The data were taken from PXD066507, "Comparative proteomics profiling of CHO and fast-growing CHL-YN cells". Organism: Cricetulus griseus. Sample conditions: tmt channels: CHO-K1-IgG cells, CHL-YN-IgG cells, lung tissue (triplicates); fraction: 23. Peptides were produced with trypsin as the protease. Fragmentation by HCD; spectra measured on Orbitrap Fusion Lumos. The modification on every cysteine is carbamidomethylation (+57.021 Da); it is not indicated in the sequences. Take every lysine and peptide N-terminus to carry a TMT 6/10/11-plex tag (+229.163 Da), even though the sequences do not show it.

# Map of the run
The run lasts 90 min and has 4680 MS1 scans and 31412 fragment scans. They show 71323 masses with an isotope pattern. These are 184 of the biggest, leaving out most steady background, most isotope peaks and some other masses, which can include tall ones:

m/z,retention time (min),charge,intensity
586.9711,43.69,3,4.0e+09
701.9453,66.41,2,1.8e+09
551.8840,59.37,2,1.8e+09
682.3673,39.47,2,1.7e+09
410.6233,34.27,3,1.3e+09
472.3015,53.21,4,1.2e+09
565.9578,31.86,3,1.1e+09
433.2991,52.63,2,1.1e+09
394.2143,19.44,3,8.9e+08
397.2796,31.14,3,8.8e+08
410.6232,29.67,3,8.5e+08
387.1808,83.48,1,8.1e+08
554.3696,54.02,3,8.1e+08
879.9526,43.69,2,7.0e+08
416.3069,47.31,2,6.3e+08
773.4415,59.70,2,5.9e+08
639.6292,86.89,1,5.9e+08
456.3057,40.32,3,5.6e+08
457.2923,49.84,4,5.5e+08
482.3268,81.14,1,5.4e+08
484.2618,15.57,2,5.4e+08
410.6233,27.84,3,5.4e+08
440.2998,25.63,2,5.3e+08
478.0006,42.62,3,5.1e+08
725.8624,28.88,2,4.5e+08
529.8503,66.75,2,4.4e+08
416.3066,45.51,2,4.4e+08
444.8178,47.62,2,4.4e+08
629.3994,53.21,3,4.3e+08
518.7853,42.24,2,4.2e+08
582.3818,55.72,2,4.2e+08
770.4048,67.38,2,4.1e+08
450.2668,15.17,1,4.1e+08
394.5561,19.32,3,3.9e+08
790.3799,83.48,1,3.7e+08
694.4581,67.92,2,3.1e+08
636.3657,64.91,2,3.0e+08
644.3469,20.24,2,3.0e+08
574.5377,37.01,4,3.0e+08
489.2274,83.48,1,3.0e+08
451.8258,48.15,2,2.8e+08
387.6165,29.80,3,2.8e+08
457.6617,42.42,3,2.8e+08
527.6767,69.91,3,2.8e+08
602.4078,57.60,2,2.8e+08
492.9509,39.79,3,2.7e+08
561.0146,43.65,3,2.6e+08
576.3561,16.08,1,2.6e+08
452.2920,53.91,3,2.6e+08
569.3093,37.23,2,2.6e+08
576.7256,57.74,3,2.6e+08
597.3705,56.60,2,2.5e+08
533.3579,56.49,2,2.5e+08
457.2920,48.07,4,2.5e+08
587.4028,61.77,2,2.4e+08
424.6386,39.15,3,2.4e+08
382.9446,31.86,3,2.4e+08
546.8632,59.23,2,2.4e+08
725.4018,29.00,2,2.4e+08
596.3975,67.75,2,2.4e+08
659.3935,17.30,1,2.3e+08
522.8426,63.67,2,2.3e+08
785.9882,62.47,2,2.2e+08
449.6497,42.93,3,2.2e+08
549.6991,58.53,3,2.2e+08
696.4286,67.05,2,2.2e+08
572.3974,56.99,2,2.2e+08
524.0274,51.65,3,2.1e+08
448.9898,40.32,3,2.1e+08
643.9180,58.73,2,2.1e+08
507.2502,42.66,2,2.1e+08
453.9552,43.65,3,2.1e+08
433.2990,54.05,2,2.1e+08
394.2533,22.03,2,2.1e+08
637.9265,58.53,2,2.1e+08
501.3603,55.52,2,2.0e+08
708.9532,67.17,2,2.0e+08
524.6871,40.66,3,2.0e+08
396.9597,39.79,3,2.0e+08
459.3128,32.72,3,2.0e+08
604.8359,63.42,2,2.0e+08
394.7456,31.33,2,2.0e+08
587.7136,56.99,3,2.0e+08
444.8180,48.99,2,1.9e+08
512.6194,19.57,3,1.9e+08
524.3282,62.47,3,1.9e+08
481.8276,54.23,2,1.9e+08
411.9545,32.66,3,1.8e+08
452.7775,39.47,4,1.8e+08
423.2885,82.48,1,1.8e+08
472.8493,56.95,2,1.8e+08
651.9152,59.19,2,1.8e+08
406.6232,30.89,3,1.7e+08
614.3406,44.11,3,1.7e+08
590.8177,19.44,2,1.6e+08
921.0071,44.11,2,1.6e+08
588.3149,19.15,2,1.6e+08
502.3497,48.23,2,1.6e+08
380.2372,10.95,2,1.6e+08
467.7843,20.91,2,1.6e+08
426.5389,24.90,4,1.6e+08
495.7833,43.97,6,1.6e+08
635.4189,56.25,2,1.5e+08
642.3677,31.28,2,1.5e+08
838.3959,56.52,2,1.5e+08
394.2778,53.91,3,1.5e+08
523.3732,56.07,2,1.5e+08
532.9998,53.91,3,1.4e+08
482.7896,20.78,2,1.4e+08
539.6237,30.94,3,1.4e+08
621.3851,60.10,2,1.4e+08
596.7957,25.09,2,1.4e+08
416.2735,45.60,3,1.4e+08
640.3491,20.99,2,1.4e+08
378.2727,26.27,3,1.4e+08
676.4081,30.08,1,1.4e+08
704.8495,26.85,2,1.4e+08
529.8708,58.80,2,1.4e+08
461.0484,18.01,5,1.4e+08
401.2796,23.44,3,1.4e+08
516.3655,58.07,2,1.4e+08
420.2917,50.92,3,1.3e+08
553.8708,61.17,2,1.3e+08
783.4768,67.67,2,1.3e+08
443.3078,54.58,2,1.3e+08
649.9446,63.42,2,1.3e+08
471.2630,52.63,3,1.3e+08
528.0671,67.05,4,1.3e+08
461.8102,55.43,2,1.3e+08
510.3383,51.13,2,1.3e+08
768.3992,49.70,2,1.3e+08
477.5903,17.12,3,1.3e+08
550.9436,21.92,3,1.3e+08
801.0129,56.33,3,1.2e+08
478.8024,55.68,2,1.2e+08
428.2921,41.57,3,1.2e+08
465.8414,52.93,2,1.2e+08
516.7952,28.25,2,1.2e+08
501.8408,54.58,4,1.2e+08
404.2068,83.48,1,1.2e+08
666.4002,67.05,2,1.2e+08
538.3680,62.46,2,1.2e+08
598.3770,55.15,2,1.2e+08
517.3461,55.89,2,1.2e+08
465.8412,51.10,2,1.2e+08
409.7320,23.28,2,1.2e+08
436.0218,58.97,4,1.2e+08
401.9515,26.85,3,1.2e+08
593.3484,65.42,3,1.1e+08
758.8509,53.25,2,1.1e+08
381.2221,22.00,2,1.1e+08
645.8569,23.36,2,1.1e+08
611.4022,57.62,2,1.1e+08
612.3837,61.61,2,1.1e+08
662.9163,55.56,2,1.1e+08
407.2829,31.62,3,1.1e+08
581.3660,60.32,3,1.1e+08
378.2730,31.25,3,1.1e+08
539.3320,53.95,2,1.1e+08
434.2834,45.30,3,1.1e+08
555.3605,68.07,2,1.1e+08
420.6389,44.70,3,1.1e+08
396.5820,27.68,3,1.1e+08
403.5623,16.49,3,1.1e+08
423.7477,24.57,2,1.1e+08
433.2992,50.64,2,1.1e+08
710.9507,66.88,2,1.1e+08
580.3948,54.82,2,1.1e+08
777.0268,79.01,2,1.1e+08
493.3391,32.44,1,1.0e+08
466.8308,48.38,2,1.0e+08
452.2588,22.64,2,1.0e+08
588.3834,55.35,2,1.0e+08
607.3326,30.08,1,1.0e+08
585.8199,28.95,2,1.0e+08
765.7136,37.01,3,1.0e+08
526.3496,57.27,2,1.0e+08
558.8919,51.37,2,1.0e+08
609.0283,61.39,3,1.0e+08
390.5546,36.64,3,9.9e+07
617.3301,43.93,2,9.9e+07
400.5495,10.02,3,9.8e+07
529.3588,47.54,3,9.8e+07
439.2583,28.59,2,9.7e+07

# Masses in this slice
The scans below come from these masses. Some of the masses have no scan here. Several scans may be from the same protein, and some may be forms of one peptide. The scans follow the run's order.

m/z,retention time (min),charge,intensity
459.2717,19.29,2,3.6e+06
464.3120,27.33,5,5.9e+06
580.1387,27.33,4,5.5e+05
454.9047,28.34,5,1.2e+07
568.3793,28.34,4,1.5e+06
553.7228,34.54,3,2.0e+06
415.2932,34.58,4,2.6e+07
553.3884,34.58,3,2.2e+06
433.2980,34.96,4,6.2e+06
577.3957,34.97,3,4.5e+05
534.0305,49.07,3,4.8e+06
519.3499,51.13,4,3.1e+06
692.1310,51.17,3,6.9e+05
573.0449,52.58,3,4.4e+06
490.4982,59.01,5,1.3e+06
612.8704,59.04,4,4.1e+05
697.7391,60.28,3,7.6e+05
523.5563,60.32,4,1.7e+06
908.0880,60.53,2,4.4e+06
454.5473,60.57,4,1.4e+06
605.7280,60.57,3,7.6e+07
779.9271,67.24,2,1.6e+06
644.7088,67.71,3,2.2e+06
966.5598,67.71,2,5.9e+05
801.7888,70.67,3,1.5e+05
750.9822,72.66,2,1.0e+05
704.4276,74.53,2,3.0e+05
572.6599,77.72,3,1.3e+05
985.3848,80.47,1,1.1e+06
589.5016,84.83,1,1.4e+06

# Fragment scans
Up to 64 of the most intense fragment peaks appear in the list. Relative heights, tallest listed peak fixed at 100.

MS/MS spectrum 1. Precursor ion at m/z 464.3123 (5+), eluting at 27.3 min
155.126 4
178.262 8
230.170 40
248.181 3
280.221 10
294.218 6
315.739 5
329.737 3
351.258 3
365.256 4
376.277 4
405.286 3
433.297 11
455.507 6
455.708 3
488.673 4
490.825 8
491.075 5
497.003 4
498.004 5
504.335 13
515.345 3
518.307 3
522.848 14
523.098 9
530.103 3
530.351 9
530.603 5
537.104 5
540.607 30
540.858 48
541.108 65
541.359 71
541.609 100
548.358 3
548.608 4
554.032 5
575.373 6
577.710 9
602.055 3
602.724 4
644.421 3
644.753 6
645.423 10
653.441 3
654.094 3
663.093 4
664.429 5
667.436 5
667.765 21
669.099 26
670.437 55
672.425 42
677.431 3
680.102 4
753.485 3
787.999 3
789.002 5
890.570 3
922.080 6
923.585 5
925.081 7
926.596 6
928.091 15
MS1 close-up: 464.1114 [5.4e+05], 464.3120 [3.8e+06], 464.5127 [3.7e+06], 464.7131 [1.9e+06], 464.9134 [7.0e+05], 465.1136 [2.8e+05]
Candidate peptides: {"KAATTKKPAAGK": "90%"}
Source protein: Large ribosomal subunit protein uL4 (Rpl4, A0A9J7FZF7)
Marked peaks: whole tag at 230.170, b1^2 at 294.218, b2^2 at 329.737, b3^2 at 365.256, y1 at 376.277, y2 at 433.297, y3 at 504.335, y6^2 at 515.345, y9^3 at 530.351, y10^3 at 554.032, y4 at 575.373, y11^3 at 577.710, y5 at 672.425

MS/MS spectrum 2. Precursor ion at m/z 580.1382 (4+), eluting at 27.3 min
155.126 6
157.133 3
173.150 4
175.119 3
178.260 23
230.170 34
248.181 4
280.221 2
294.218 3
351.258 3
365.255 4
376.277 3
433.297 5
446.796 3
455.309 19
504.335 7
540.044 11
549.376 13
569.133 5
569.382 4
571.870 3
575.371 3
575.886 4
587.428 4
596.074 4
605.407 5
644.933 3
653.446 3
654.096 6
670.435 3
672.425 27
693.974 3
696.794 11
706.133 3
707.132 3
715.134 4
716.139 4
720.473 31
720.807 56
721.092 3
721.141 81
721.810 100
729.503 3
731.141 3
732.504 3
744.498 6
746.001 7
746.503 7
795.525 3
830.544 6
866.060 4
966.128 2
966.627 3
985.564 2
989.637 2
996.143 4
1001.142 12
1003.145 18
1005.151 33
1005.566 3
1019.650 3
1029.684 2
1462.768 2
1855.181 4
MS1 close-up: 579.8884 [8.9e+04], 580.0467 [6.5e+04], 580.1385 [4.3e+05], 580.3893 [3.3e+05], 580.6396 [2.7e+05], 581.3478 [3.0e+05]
The same neutral mass as scan 1, in a different charge state and at about the same time. The peaks in common include that scan's b1^2, b3^2, y1, y2, y3, y4 and y5.
Candidate peptides: {"KAATTKKPAAGK": "99%"}
Source protein: Large ribosomal subunit protein uL4 (Rpl4, A0A9J7FZF7)
Marked peaks: whole tag at 230.170, b1^2 at 294.218, b3^2 at 365.255, y1 at 376.277, y2 at 433.297, y3 at 504.335, b7^3 at 549.376, y4 at 575.371, precursor-NH3^4 at 575.886, b1 at 587.428, b9^3 at 605.407, b6^2 at 644.933, y5 at 672.425, y7^2 at 693.974, b3 at 729.503, y8^2 at 744.498, b4 at 830.544, y11^2 at 866.060, y6 at 1029.684

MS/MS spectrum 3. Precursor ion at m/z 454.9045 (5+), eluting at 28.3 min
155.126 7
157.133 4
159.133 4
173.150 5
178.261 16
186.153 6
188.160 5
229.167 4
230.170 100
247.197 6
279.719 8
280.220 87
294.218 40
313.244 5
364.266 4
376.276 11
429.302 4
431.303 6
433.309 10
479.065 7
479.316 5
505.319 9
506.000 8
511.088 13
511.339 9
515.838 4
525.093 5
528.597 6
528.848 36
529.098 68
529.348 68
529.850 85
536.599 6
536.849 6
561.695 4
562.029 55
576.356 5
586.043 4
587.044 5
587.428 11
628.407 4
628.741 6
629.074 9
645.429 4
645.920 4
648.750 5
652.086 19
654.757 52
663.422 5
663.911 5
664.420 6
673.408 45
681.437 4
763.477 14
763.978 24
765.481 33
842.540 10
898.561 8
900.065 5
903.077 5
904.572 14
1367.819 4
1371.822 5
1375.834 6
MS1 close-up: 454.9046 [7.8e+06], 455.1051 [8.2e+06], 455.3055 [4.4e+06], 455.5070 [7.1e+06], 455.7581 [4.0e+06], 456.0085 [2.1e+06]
Candidate peptides: {"KPAAGKKPAEK": "99%"}
Source protein: Large ribosomal subunit protein uL4 (Rpl4, A0A9J7FZF7)
Marked peaks: whole tag at 230.170, b1^2 at 294.218, y1 at 376.276, y2 at 505.319, y8^3 at 506.000, y5^2 at 515.838, y10^3 at 562.029, y3 at 576.356, b1 at 587.428, y4 at 673.408, y10^2 at 842.540

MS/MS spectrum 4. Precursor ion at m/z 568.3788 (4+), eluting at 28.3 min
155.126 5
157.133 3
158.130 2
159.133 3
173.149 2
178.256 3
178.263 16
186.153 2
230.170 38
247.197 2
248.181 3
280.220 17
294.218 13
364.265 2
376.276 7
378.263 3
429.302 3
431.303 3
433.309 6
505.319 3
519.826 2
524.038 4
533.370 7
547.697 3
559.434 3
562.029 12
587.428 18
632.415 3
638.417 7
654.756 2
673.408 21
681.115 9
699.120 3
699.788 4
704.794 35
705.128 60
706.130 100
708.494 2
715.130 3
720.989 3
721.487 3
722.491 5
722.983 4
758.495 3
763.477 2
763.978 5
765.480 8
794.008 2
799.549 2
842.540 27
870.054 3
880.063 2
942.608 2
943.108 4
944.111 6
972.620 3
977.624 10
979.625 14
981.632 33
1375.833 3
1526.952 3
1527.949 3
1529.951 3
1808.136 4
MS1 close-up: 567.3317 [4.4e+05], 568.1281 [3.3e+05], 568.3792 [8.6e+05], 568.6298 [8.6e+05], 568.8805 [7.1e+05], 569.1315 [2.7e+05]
Same neutral mass as scan 3, in a different charge state and at about the same time. The peaks in common include scan 3's b1, b1^2, y1, y2, y4, y10^2 and y10^3.
Candidate peptides: {"KPAAGKKPAEK": "99%"}
Source protein: Large ribosomal subunit protein uL4 (Rpl4, A0A9J7FZF7)
Marked peaks: whole tag at 230.170, b1^2 at 294.218, y1 at 376.276, b3^2 at 378.263, y2 at 505.319, b7^3 at 533.370, a1 at 559.434, y10^3 at 562.029, b1 at 587.428, b10^3 at 632.415, y4 at 673.408, y7^2 at 722.983, y8^2 at 758.495, y9^2 at 794.008, b7^2 at 799.549, y10^2 at 842.540

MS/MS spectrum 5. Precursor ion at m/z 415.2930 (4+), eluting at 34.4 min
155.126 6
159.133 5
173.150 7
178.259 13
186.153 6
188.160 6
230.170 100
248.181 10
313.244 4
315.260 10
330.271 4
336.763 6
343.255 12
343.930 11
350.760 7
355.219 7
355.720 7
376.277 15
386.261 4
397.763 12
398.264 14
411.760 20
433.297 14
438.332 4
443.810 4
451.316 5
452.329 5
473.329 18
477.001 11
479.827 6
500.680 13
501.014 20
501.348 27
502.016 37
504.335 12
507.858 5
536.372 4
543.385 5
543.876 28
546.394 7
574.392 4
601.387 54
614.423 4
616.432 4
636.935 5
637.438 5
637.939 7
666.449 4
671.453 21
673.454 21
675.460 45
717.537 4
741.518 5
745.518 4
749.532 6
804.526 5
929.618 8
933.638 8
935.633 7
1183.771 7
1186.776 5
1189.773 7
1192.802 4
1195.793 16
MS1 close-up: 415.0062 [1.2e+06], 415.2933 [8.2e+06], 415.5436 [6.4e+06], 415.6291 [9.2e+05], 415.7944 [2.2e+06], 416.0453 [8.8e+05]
Candidate peptides: {"LKKPAGK": "99%"}
Source protein: Large ribosomal subunit protein uL4 (Rpl4, A0A9J7FZF7)
Marked peaks: whole tag at 230.170, a1 at 315.260, b1 at 343.255, b2^2 at 350.760, y1 at 376.277, y2 at 433.297, y5^2 at 479.827, y3 at 504.335, y4 at 601.387

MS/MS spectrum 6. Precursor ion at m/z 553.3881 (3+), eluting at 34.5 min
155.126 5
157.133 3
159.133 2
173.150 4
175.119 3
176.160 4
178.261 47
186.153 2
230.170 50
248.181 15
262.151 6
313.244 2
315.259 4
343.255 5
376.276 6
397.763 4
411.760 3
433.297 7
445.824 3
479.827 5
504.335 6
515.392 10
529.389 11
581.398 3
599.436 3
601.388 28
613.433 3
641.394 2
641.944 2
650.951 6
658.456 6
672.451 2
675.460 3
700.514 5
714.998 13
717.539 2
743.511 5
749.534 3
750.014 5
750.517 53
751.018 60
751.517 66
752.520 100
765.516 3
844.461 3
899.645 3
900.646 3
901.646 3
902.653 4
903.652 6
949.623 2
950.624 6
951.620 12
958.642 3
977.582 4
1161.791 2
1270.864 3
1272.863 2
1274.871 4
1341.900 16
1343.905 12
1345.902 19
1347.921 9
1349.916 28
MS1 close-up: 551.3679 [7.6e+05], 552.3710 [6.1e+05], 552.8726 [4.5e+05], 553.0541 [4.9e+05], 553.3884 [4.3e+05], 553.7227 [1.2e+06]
The same neutral mass as scan 5, at another charge and at about the same time. Recurring here: that scan's b1, y1, y2, y3, y4 and y5^2.
Candidate peptides: {"LKKPAGK": "90%"}
Source protein: Large ribosomal subunit protein uL4 (Rpl4, A0A9J7FZF7)
Marked peaks: whole tag at 230.170, a1 at 315.259, b1 at 343.255, y1 at 376.276, y2 at 433.297, y5^2 at 479.827, y3 at 504.335, b3^2 at 529.389, y4 at 601.388, b5^2 at 613.433, b6^2 at 641.944, y6^2 at 658.456, b2 at 700.514, y5 at 958.642

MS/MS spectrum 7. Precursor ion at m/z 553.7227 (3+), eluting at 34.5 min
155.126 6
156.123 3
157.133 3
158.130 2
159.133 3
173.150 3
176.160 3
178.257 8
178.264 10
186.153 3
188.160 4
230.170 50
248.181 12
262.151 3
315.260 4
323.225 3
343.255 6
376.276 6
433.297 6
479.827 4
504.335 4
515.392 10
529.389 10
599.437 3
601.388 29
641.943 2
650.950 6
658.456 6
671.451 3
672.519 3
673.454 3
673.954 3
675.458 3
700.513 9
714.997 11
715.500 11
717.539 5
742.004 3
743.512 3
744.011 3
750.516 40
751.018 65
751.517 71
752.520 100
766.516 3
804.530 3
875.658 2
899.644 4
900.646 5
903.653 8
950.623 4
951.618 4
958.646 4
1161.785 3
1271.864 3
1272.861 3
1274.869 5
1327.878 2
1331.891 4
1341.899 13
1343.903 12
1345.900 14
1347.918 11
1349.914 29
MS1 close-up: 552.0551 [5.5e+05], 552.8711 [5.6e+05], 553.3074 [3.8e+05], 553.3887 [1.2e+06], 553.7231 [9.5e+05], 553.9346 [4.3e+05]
Candidate peptides: {"LKKPAGK with an M+1 precursor": "90%"}
Source protein: Large ribosomal subunit protein uL4 (Rpl4, A0A9J7FZF7)
Marked peaks: whole tag at 230.170, a1 at 315.260, b1 at 343.255, y1 at 376.276, y2 at 433.297, y5^2 at 479.827, y3 at 504.335, b3^2 at 529.389, y4 at 601.388, b6^2 at 641.943, y6^2 at 658.456, a2 at 672.519, b2 at 700.513, y5 at 958.646

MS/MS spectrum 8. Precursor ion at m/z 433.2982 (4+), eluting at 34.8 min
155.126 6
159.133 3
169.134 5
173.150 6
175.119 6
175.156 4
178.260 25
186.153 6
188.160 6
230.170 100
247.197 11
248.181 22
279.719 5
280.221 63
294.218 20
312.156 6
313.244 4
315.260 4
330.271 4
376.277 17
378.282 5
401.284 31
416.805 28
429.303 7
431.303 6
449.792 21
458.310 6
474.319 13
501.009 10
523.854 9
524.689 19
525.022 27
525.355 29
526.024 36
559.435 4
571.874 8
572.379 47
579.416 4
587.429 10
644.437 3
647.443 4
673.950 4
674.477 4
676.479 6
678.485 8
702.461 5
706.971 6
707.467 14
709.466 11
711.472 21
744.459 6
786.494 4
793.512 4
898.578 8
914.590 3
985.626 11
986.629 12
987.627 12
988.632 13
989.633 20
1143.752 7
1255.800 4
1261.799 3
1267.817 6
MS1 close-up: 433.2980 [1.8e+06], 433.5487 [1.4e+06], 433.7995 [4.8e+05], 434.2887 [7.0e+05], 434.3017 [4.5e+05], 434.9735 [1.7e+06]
Candidate peptides: {"KPVDVKK": "99%"}
Source protein: Large ribosomal subunit protein uL4 (Rpl4, A0A9J7FZF7)
Marked peaks: whole tag at 230.170, b1^2 at 294.218, PVD internal at 312.156, y1 at 376.277, y3^2 at 416.805, b4^2 at 449.792, y4^2 at 474.319, y5^2 at 523.854, a1 at 559.435, y6^2 at 572.379, b1 at 587.429, b4 at 898.578, y6 at 1143.752

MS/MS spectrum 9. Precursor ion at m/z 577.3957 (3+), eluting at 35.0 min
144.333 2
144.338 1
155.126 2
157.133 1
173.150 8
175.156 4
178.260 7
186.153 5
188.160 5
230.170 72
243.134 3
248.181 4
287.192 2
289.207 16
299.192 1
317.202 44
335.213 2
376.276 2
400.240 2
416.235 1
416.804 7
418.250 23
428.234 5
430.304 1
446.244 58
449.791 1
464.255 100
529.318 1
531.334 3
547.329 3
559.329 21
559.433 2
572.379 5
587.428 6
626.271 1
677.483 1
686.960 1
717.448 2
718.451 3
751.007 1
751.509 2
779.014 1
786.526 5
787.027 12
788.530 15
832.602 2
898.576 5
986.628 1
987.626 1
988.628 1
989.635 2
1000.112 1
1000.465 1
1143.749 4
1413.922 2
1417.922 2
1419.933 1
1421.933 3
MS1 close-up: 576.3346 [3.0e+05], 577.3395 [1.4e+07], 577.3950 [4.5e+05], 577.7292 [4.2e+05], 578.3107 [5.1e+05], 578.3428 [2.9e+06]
The same neutral mass as scan 8, at another charge and at about the same time. Shared peaks include that scan's b1, b4, b4^2, y1, y3^2, y6 and y6^2.
Candidate peptides: {"KPVDVKK": "65%"}
Source protein: Large ribosomal subunit protein uL4 (Rpl4, A0A9J7FZF7), if the peptide is right
Marked peaks: whole tag at 230.170, y1 at 376.276, y3^2 at 416.804, b4^2 at 449.791, a1 at 559.433, y6^2 at 572.379, b1 at 587.428, y3 at 832.602, b4 at 898.576, y6 at 1143.749

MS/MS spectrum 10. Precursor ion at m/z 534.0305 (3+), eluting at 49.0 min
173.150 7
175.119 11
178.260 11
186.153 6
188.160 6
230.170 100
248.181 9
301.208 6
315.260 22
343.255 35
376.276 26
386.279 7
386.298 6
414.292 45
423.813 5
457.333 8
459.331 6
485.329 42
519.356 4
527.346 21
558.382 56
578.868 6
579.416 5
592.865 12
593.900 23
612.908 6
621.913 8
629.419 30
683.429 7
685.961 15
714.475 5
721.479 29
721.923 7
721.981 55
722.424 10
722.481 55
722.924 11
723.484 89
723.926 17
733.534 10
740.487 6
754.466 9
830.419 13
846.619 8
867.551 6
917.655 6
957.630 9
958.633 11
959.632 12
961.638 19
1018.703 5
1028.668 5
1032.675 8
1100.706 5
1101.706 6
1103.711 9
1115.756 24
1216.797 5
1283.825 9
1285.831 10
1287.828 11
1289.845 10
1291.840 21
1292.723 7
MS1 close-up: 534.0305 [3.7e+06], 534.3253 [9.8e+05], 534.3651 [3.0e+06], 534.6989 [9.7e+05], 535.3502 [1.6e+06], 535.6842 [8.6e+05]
Candidate peptides: {"LAAPTALKK": "99%"}
Source protein: DNA polymerase delta subunit 3 (H671_3g8896, A0A061IHA4)
Marked peaks: whole tag at 230.170, a1 at 315.260, b1 at 343.255, y1 at 376.276, a2 at 386.298, b2 at 414.292, y3^2 at 423.813, a3 at 457.333, y4^2 at 459.331, b3 at 485.329, y6^2 at 558.382, y7^2 at 593.900, b8^2 at 612.908, y8^2 at 629.419, b5 at 683.429, y2 at 733.534, PTALK internal at 740.487, b6 at 754.466, y3 at 846.619, b7 at 867.551, y4 at 917.655, y5 at 1018.703, y6 at 1115.756

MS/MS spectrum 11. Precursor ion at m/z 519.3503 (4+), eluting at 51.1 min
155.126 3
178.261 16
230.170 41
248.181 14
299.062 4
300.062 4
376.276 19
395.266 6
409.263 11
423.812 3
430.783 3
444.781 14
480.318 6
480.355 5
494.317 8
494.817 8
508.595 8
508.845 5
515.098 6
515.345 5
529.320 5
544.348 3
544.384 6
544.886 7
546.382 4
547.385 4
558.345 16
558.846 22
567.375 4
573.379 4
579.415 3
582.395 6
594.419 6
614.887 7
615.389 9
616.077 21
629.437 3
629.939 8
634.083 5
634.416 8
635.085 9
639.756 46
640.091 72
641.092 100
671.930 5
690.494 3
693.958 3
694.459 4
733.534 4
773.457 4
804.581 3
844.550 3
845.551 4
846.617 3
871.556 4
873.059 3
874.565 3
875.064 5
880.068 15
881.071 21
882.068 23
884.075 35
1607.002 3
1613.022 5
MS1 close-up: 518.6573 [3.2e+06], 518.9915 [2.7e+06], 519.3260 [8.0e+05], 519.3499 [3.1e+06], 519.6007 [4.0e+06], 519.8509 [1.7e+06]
Candidate peptides: {"TKEAVQLLKK": "90%"}
Source protein: Large ribosomal subunit protein uL4 (Rpl4, A0A9J7FZF7)
Marked peaks: whole tag at 230.170, y1 at 376.276, b3^2 at 409.263, y3^2 at 423.812, b4^2 at 444.781, y4^2 at 480.355, b5^2 at 494.317, b5^2 M+1 at 494.817, precursor-NH3^4 at 515.098, precursor-NH3^4 M+1 at 515.345, y5^2 at 544.384, y5^2 M+1 at 544.886, b6^2 at 558.345, b6^2 M+1 at 558.846, b7^2 at 614.887, b7^2 M+1 at 615.389, y7^2 at 629.437, y8^2 at 693.958, y8^2 M+1 at 694.459, y2 at 733.534, y3 at 846.617

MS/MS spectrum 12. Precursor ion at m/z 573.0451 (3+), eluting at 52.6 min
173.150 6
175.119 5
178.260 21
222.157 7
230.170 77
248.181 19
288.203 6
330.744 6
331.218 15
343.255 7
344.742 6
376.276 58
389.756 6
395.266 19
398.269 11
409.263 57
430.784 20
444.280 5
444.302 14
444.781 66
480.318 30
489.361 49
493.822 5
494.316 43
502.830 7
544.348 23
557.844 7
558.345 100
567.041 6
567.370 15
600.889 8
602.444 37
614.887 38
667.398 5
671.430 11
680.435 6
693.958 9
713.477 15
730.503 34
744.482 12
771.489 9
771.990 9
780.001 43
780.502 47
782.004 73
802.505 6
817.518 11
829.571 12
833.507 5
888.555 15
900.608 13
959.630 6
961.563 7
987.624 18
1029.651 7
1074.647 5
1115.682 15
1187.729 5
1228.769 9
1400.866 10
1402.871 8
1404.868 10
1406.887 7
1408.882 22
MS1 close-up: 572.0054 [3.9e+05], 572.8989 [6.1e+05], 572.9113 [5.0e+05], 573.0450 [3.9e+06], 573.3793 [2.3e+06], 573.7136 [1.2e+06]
Against scan 11, this peptide measures about 357.26 Da lighter. Recurring here: that scan's b3^2, b4^2, b5^2, b6^2, b7^2 and y1. Moved by the same mass: that scan's y3 to 489.361 (y2 here).
Candidate peptides: {"TKEAVQLLK": "99%"}
Source protein: Large ribosomal subunit protein uL4 (Rpl4, A0A9J7FZF7)
Marked peaks: whole tag at 230.170, b1 at 331.218, b2^2 at 344.742, y1 at 376.276, b3^2 at 409.263, b4^2 at 444.781, y2 at 489.361, b5^2 at 494.316, b6^2 at 558.345, precursor-H2O^3 at 567.041, precursor-NH3^3 at 567.370, y3 at 602.444, b7^2 at 614.887, b8^2 at 671.430, y8^2 at 693.958, y4-NH3 at 713.477, y4 at 730.503, b3 at 817.518, y5 at 829.571, b4 at 888.555, y6 at 900.608, a5 at 959.630, b5 at 987.624, y7 at 1029.651, b6 at 1115.682, b7 at 1228.769

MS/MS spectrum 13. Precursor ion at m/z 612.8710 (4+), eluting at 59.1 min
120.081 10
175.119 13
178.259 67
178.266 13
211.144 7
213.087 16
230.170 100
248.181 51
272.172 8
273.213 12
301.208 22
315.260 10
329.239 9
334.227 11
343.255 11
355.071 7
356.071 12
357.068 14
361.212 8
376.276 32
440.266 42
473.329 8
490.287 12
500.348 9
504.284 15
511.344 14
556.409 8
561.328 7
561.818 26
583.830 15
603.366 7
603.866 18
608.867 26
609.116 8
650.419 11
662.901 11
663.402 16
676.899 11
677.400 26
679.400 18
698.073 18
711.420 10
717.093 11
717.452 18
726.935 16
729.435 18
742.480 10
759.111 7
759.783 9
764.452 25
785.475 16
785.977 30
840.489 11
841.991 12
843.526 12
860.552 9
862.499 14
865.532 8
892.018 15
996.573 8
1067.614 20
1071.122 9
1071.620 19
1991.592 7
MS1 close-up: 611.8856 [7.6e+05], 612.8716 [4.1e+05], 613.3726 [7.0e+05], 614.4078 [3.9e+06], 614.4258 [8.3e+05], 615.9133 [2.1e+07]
Candidate peptides: {"APIRPDIVNFVHTNLRK": "99%"}
Source protein: Large ribosomal subunit protein uL4 (Rpl4, A0A9J7FZF7)
Marked peaks: Imm-F at 120.081, whole tag at 230.170, a1 at 273.213, b1 at 301.208, b4^2 at 334.227, y1 at 376.276, b6^2 at 440.266, b3 at 511.344, b9^2 at 603.366, b4-NH3 at 650.419, b10^2 at 676.899, y9^2 at 679.400, y4-NH3 at 742.480, y11^2 at 785.475, y11^2 M+1 at 785.977, y5-NH3 at 843.526, y5 at 860.552, b6-NH3 at 862.499

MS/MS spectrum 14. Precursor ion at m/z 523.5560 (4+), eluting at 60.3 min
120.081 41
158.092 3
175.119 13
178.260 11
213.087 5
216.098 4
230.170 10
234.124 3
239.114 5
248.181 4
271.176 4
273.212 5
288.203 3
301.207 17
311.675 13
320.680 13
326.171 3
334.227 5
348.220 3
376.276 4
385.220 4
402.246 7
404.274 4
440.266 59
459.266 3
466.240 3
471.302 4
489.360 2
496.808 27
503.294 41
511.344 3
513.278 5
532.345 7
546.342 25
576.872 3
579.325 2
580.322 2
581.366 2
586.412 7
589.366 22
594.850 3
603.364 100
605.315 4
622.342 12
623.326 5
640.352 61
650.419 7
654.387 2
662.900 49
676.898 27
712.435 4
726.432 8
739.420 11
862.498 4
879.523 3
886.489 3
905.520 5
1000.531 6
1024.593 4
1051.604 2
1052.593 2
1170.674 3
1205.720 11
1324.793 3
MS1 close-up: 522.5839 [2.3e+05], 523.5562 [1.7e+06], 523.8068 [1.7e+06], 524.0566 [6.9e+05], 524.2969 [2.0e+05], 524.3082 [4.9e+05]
Compared with scan 13, this peptide measures about 357.26 Da lighter. Shared peaks include scan 13's b1, b3, b4^2, b6^2, b9^2 and b10^2. Moved by the same mass: scan 13's y5 to 503.294 (y4 here).
Candidate peptides: {"APIRPDIVNFVHTNLR": "99%"}
Source protein: Large ribosomal subunit protein uL4 (Rpl4, A0A9J7FZF7)
Marked peaks: Imm-F at 120.081, y1-NH3 at 158.092, y1 at 175.119, PD internal at 213.087, TN internal at 216.098, whole tag at 230.170, HT internal at 239.114, y2-NH3 at 271.176, a1 at 273.212, y2 at 288.203, b1 at 301.207, y5-H2O^2 at 311.675, y5^2 at 320.680, PDI internal at 326.171, b4^2 at 334.227, y3-NH3 at 385.220, y3 at 402.246, b6^2 at 440.266, HTNL internal at 466.240, b7^2 at 496.808, y4 at 503.294, b3 at 511.344, b8^2 at 546.342, PIRPD internal at 579.325, b9-NH3^2 at 594.850, b9^2 at 603.364, y5-H2O at 622.342, y5-NH3 at 623.326, y5 at 640.352, b4-NH3 at 650.419, b10^2 at 676.898, b11^2 at 726.432, y6 at 739.420, b6-NH3 at 862.498, b6 at 879.523, y7 at 886.489, y8 at 1000.531, b9 at 1205.720

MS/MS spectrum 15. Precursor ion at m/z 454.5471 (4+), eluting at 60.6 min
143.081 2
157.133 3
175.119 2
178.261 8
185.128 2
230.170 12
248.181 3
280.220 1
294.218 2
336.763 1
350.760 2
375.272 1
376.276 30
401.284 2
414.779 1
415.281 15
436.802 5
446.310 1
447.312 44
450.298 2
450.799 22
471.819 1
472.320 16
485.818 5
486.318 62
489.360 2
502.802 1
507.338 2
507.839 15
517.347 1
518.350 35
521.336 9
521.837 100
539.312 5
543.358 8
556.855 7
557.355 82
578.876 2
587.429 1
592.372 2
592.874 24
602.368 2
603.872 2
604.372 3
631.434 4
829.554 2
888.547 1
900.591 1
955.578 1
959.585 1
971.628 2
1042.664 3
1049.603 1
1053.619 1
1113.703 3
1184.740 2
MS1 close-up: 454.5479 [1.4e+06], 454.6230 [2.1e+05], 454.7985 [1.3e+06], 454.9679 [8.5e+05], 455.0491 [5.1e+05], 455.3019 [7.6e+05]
Candidate peptides: {"KLEAAAAALAAK": "99%"}
Source protein: Large ribosomal subunit protein uL4 (Rpl4, A0A9J7FZF7)
Marked peaks: AA internal at 143.081, AL-CO internal at 157.133, AL internal at 185.128, whole tag at 230.170, b1^2 at 294.218, b2^2 at 350.760, y1 at 376.276, b3^2 at 415.281, y2 at 447.312, b4^2 at 450.799, b5^2 at 486.318, y3 at 518.350, b6^2 at 521.837, b7^2 at 557.355, b1 at 587.429, b8^2 at 592.874, y4 at 631.434, b3 at 829.554, b4 at 900.591, b5 at 971.628, b6 at 1042.664, b7 at 1113.703, b8 at 1184.740

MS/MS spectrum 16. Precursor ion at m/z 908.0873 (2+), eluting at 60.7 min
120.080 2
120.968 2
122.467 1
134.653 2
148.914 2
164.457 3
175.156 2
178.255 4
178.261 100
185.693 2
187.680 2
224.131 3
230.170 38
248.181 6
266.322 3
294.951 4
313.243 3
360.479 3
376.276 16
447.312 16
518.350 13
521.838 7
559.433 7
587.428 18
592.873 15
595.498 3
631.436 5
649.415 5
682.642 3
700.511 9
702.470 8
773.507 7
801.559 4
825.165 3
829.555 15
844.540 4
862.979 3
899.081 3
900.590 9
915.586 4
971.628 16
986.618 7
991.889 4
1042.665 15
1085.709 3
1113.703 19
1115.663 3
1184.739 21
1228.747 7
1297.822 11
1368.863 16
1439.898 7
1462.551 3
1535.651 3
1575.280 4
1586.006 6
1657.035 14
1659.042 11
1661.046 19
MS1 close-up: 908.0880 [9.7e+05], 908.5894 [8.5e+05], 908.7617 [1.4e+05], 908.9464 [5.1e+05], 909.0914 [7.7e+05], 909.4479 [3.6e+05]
The same neutral mass as scan 15, in a different charge state and at about the same time. Shared peaks include that scan's b6^2, b7, b8, b8^2, y1, y2, y3 and y4.
Candidate peptides: {"KLEAAAAALAAK": "99%"}
Source protein: Large ribosomal subunit protein uL4 (Rpl4, A0A9J7FZF7)
Marked peaks: whole tag at 230.170, y1 at 376.276, y2 at 447.312, y3 at 518.350, b6^2 at 521.838, a1 at 559.433, b1 at 587.428, b8^2 at 592.873, y4 at 631.436, b9^2 at 649.415, b2 at 700.511, y5 at 702.470, y6 at 773.507, a3 at 801.559, b3 at 829.555, y7 at 844.540, precursor-H2O^2 at 899.081, b4 at 900.590, y8 at 915.586, b5 at 971.628, y9 at 986.618, b6 at 1042.665, a7 at 1085.709, b7 at 1113.703, y10 at 1115.663, b8 at 1184.739, y11 at 1228.747, b9 at 1297.822, b10 at 1368.863, b11 at 1439.898

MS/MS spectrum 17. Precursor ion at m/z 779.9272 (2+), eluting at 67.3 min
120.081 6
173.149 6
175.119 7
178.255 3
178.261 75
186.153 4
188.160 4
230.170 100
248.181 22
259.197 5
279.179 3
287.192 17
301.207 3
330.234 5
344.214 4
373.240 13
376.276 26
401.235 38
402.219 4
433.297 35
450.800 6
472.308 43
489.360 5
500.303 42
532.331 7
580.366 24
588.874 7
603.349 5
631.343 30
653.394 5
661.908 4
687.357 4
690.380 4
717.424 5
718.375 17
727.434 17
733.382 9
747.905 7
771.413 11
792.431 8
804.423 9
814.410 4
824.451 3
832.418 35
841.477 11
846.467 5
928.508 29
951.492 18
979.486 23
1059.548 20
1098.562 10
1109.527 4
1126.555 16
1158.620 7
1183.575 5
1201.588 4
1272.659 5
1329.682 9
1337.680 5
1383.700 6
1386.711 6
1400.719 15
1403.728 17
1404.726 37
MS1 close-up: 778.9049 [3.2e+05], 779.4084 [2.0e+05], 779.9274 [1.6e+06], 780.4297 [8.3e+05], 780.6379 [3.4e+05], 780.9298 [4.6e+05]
Candidate peptides: {"GNVMSNFFGK": "99%"}
Source protein: DNA polymerase delta subunit 3 (H671_3g8896, A0A061IHA4)
Marked peaks: Imm-F at 120.081, whole tag at 230.170, a1 at 259.197, b1 at 287.192, a2 at 373.240, y1 at 376.276, b2 at 401.235, y2 at 433.297, a3 at 472.308, b3 at 500.303, y3 at 580.366, a4 at 603.349, b4 at 631.343, a5 at 690.380, b5 at 718.375, y4 at 727.434, precursor-NH3^2 at 771.413, a6 at 804.423, b6-H2O at 814.410, y5-NH3 at 824.451, b6 at 832.418, y5 at 841.477, y6 at 928.508, a7 at 951.492, b7 at 979.486, y7 at 1059.548, a8 at 1098.562, b8-NH3 at 1109.527, b8 at 1126.555, y8 at 1158.620, b9 at 1183.575, y9 at 1272.659

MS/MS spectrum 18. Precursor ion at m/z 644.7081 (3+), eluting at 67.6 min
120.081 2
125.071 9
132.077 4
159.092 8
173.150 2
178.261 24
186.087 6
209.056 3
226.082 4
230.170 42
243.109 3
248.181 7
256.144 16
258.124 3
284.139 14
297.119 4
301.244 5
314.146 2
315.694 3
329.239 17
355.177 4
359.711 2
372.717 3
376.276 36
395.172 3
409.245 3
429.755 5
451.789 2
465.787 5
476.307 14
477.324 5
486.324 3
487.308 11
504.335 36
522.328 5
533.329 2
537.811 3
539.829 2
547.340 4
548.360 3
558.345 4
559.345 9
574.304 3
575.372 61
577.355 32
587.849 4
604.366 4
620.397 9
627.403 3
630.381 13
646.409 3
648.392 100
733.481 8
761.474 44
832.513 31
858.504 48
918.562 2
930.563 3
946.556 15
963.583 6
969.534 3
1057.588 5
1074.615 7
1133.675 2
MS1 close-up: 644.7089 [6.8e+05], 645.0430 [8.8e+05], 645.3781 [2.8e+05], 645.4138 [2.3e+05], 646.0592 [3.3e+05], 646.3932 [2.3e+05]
Candidate peptides: {"VFTAIANQPWAQK": "99%"}
Source protein: 26S proteasome non-ATPase regulatory subunit 5 (Psmd5, A0A8C2LA61)
Marked peaks: Imm-F at 120.081, Imm-W at 159.092, AN internal at 186.087, whole tag at 230.170, NQ internal at 243.109, PW-CO internal at 256.144, WA internal at 258.124, PW internal at 284.139, a1 at 301.244, ANQ internal at 314.146, b1 at 329.239, PWA internal at 355.177, y4-NH3^2 at 372.717, y1 at 376.276, y5^2 at 429.755, b2 at 476.307, y2-H2O at 486.324, y2-NH3 at 487.308, y2 at 504.335, y3-NH3 at 558.345, b3-H2O at 559.345, y3 at 575.372, b3 at 577.355, a4 at 620.397, b4-H2O at 630.381, b4 at 648.392, a5 at 733.481, b5 at 761.474, b6 at 832.513, y5 at 858.504, a7 at 918.562, b7 at 946.556, y6-NH3 at 969.534, b8-NH3 at 1057.588, b8 at 1074.615

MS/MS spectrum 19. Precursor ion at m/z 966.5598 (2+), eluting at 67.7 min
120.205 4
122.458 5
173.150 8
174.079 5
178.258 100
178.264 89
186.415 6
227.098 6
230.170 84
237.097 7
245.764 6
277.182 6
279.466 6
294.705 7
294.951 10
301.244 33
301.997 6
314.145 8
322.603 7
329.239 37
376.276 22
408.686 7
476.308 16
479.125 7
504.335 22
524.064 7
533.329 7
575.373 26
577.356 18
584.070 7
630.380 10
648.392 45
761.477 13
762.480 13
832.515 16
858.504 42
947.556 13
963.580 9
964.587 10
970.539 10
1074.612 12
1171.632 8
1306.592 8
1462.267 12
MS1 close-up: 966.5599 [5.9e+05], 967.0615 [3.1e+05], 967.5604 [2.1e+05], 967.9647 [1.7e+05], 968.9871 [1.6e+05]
The same neutral mass as scan 18, in a different charge state and at about the same time. Recurring here: that scan's b4, b5, b6, b8, y1, y2, y3 and y5.
Candidate peptides: {"VFTAIANQPWAQK": "99%"}
Source protein: 26S proteasome non-ATPase regulatory subunit 5 (Psmd5, A0A8C2LA61)
Marked peaks: whole tag at 230.170, a1 at 301.244, ANQ internal at 314.145, b1 at 329.239, y1 at 376.276, b2 at 476.308, y2 at 504.335, y3 at 575.373, b3 at 577.356, b4-H2O at 630.380, b4 at 648.392, b5 at 761.477, b6 at 832.515, y5 at 858.504, b8 at 1074.612

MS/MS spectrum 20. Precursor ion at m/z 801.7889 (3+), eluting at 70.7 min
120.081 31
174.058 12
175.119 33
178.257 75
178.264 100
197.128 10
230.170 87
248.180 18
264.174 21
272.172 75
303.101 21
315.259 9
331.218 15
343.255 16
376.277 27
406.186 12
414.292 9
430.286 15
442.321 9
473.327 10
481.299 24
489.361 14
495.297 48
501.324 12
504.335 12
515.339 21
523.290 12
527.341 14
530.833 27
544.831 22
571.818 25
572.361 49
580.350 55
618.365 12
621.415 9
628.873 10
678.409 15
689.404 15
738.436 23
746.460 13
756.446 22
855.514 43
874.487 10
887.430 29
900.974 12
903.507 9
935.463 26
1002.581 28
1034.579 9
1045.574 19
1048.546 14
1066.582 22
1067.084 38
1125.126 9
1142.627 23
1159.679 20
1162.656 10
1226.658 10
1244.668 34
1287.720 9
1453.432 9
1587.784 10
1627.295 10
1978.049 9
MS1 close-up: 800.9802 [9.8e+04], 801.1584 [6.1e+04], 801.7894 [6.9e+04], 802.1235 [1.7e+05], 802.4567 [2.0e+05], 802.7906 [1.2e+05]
Candidate peptides: {"LKECVAPVLSVLTECAR": "99%"}
Source protein: Synembryn (Ric8a, A0A098KXF9)
Marked peaks: y1 at 175.119, whole tag at 230.170, a1 at 315.259, b1 at 343.255, y3 at 406.186, b4^2 at 495.297, b5^2 at 544.831, b6^2 at 580.350, b7^2 at 628.873, b8^2 at 678.409, y8 at 935.463, y9 at 1048.546, y11-H2O at 1226.658, y11 at 1244.668

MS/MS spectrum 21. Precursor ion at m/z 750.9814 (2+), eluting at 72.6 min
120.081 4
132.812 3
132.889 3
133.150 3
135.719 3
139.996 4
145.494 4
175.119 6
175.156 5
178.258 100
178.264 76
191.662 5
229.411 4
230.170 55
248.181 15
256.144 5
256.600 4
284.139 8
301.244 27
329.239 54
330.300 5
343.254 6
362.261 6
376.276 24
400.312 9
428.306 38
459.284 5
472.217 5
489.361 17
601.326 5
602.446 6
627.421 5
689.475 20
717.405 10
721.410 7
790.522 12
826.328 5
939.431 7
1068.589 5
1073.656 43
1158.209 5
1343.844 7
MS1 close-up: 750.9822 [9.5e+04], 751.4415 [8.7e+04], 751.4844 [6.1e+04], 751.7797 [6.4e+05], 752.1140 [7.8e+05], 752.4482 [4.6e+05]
Candidate peptides: {"VVPWTSILK": "99%"}
Source protein: Sialin (Slc17a5, G3HH38)
Marked peaks: whole tag at 230.170, a1 at 301.244, b1 at 329.239, y1 at 376.276, a2 at 400.312, b2 at 428.306, PWTS internal at 472.217, y2 at 489.361, y3 at 602.446, y4 at 689.475, y5 at 790.522, y7 at 1073.656

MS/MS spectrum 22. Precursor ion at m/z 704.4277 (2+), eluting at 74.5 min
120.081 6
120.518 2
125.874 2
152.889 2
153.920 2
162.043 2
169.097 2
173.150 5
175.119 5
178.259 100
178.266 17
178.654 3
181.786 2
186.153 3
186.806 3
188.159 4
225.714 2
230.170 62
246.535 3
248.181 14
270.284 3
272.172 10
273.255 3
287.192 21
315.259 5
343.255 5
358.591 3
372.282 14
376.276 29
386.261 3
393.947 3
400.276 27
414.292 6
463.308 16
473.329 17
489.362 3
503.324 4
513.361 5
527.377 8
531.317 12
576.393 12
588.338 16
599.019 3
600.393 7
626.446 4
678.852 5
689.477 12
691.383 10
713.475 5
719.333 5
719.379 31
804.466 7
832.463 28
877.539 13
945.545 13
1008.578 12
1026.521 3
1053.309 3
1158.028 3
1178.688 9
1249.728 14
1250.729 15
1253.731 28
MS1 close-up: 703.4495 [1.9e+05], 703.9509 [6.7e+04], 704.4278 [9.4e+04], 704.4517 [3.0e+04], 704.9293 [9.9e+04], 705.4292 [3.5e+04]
Candidate peptides: {"GIMGMLLSK": "99%"}
Source protein: DNA polymerase delta subunit 3 (H671_3g8896, A0A061IHA4)
Marked peaks: whole tag at 230.170, b1 at 287.192, a2 at 372.282, y1 at 376.276, b2 at 400.276, y2 at 463.308, a3 at 503.324, b3 at 531.317, y3 at 576.393, b4 at 588.338, y4 at 689.477, a5 at 691.383, b5 at 719.379, a6 at 804.466, b6 at 832.463, y6 at 877.539, b7 at 945.545, y7 at 1008.578

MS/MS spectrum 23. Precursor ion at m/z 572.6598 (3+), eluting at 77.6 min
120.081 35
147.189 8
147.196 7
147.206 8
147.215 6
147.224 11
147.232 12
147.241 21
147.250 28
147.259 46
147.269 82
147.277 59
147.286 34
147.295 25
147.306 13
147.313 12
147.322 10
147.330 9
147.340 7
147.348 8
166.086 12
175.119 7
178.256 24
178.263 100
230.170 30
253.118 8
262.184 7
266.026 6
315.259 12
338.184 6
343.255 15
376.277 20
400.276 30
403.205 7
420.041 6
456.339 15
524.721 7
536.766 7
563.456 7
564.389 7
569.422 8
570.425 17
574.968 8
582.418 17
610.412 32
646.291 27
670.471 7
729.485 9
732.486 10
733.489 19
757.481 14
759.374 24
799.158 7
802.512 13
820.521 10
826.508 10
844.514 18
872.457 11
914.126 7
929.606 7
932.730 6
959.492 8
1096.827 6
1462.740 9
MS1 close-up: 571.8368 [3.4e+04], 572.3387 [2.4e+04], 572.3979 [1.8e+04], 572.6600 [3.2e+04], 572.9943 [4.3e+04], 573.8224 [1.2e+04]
Candidate peptides: {"LGPLFSLLNENNR": "99%"}
Source protein: 26S proteasome non-ATPase regulatory subunit 5 (Psmd5, A0A8C2LA61)
Marked peaks: Imm-F at 120.081, y1 at 175.119, whole tag at 230.170, a1 at 315.259, b1 at 343.255, b2 at 400.276, y3 at 403.205, a4 at 582.418, b4 at 610.412, y5 at 646.291, a5 at 729.485, b5 at 757.481, y6 at 759.374, b6-H2O at 826.508, b6 at 844.514, y7 at 872.457, y8 at 959.492

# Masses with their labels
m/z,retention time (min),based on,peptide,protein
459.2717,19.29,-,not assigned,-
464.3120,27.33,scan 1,KAATTKKPAAGK,Rpl4
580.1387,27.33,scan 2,KAATTKKPAAGK,Rpl4
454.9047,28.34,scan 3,KPAAGKKPAEK,Rpl4
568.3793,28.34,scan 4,KPAAGKKPAEK,Rpl4
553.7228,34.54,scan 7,LKKPAGK with an M+1 precursor,Rpl4
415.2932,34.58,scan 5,LKKPAGK,Rpl4
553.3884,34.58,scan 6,LKKPAGK,Rpl4
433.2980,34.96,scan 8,KPVDVKK,Rpl4
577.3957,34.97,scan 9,KPVDVKK (uncertain),"Rpl4, if the peptide is right"
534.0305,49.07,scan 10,LAAPTALKK,DNA polymerase delta subunit 3 (A0A061IHA4)
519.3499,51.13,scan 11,TKEAVQLLKK,Rpl4
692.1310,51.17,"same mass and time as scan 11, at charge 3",TKEAVQLLKK,Rpl4
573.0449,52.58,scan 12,TKEAVQLLK,Rpl4
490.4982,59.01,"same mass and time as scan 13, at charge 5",APIRPDIVNFVHTNLRK,Rpl4
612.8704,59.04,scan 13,APIRPDIVNFVHTNLRK,Rpl4
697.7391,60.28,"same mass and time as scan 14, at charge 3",APIRPDIVNFVHTNLR,Rpl4
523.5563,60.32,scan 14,APIRPDIVNFVHTNLR,Rpl4
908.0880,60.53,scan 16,KLEAAAAALAAK,Rpl4
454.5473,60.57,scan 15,KLEAAAAALAAK,Rpl4
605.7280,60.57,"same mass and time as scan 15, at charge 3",KLEAAAAALAAK,Rpl4
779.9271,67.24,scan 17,GNVMSNFFGK,DNA polymerase delta subunit 3 (A0A061IHA4)
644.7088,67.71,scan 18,VFTAIANQPWAQK,Psmd5
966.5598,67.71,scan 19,VFTAIANQPWAQK,Psmd5
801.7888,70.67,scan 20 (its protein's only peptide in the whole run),LKECVAPVLSVLTECAR,Ric8a (rests on one peptide)
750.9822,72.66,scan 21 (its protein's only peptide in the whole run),VVPWTSILK,Slc17a5 (rests on one peptide)
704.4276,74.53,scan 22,GIMGMLLSK,DNA polymerase delta subunit 3 (A0A061IHA4)
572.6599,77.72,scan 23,LGPLFSLLNENNR,Psmd5
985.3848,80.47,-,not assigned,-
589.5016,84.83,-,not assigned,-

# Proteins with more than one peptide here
- Scans 1, 2, 3, 4, 5, 6, 7, 8, 11, 12, 13, 14, 15 and 16: 9 peptides of Large ribosomal subunit protein uL4 (Rpl4, A0A9J7FZF7). These scans cover residues 30-46, 164-173, 353-364 and 382-412 of its 423 residues. Scan 9 may belong here too.
- Scans 10, 17 and 22: 3 peptides of DNA polymerase delta subunit 3 (H671_3g8896, A0A061IHA4). These scans cover residues 189-197, 230-239 and 273-281 of its 499 residues.
- Scans 18, 19 and 23: 2 peptides of 26S proteasome non-ATPase regulatory subunit 5 (Psmd5, A0A8C2LA61). These scans cover residues 46-58 and 417-429 of its 504 residues.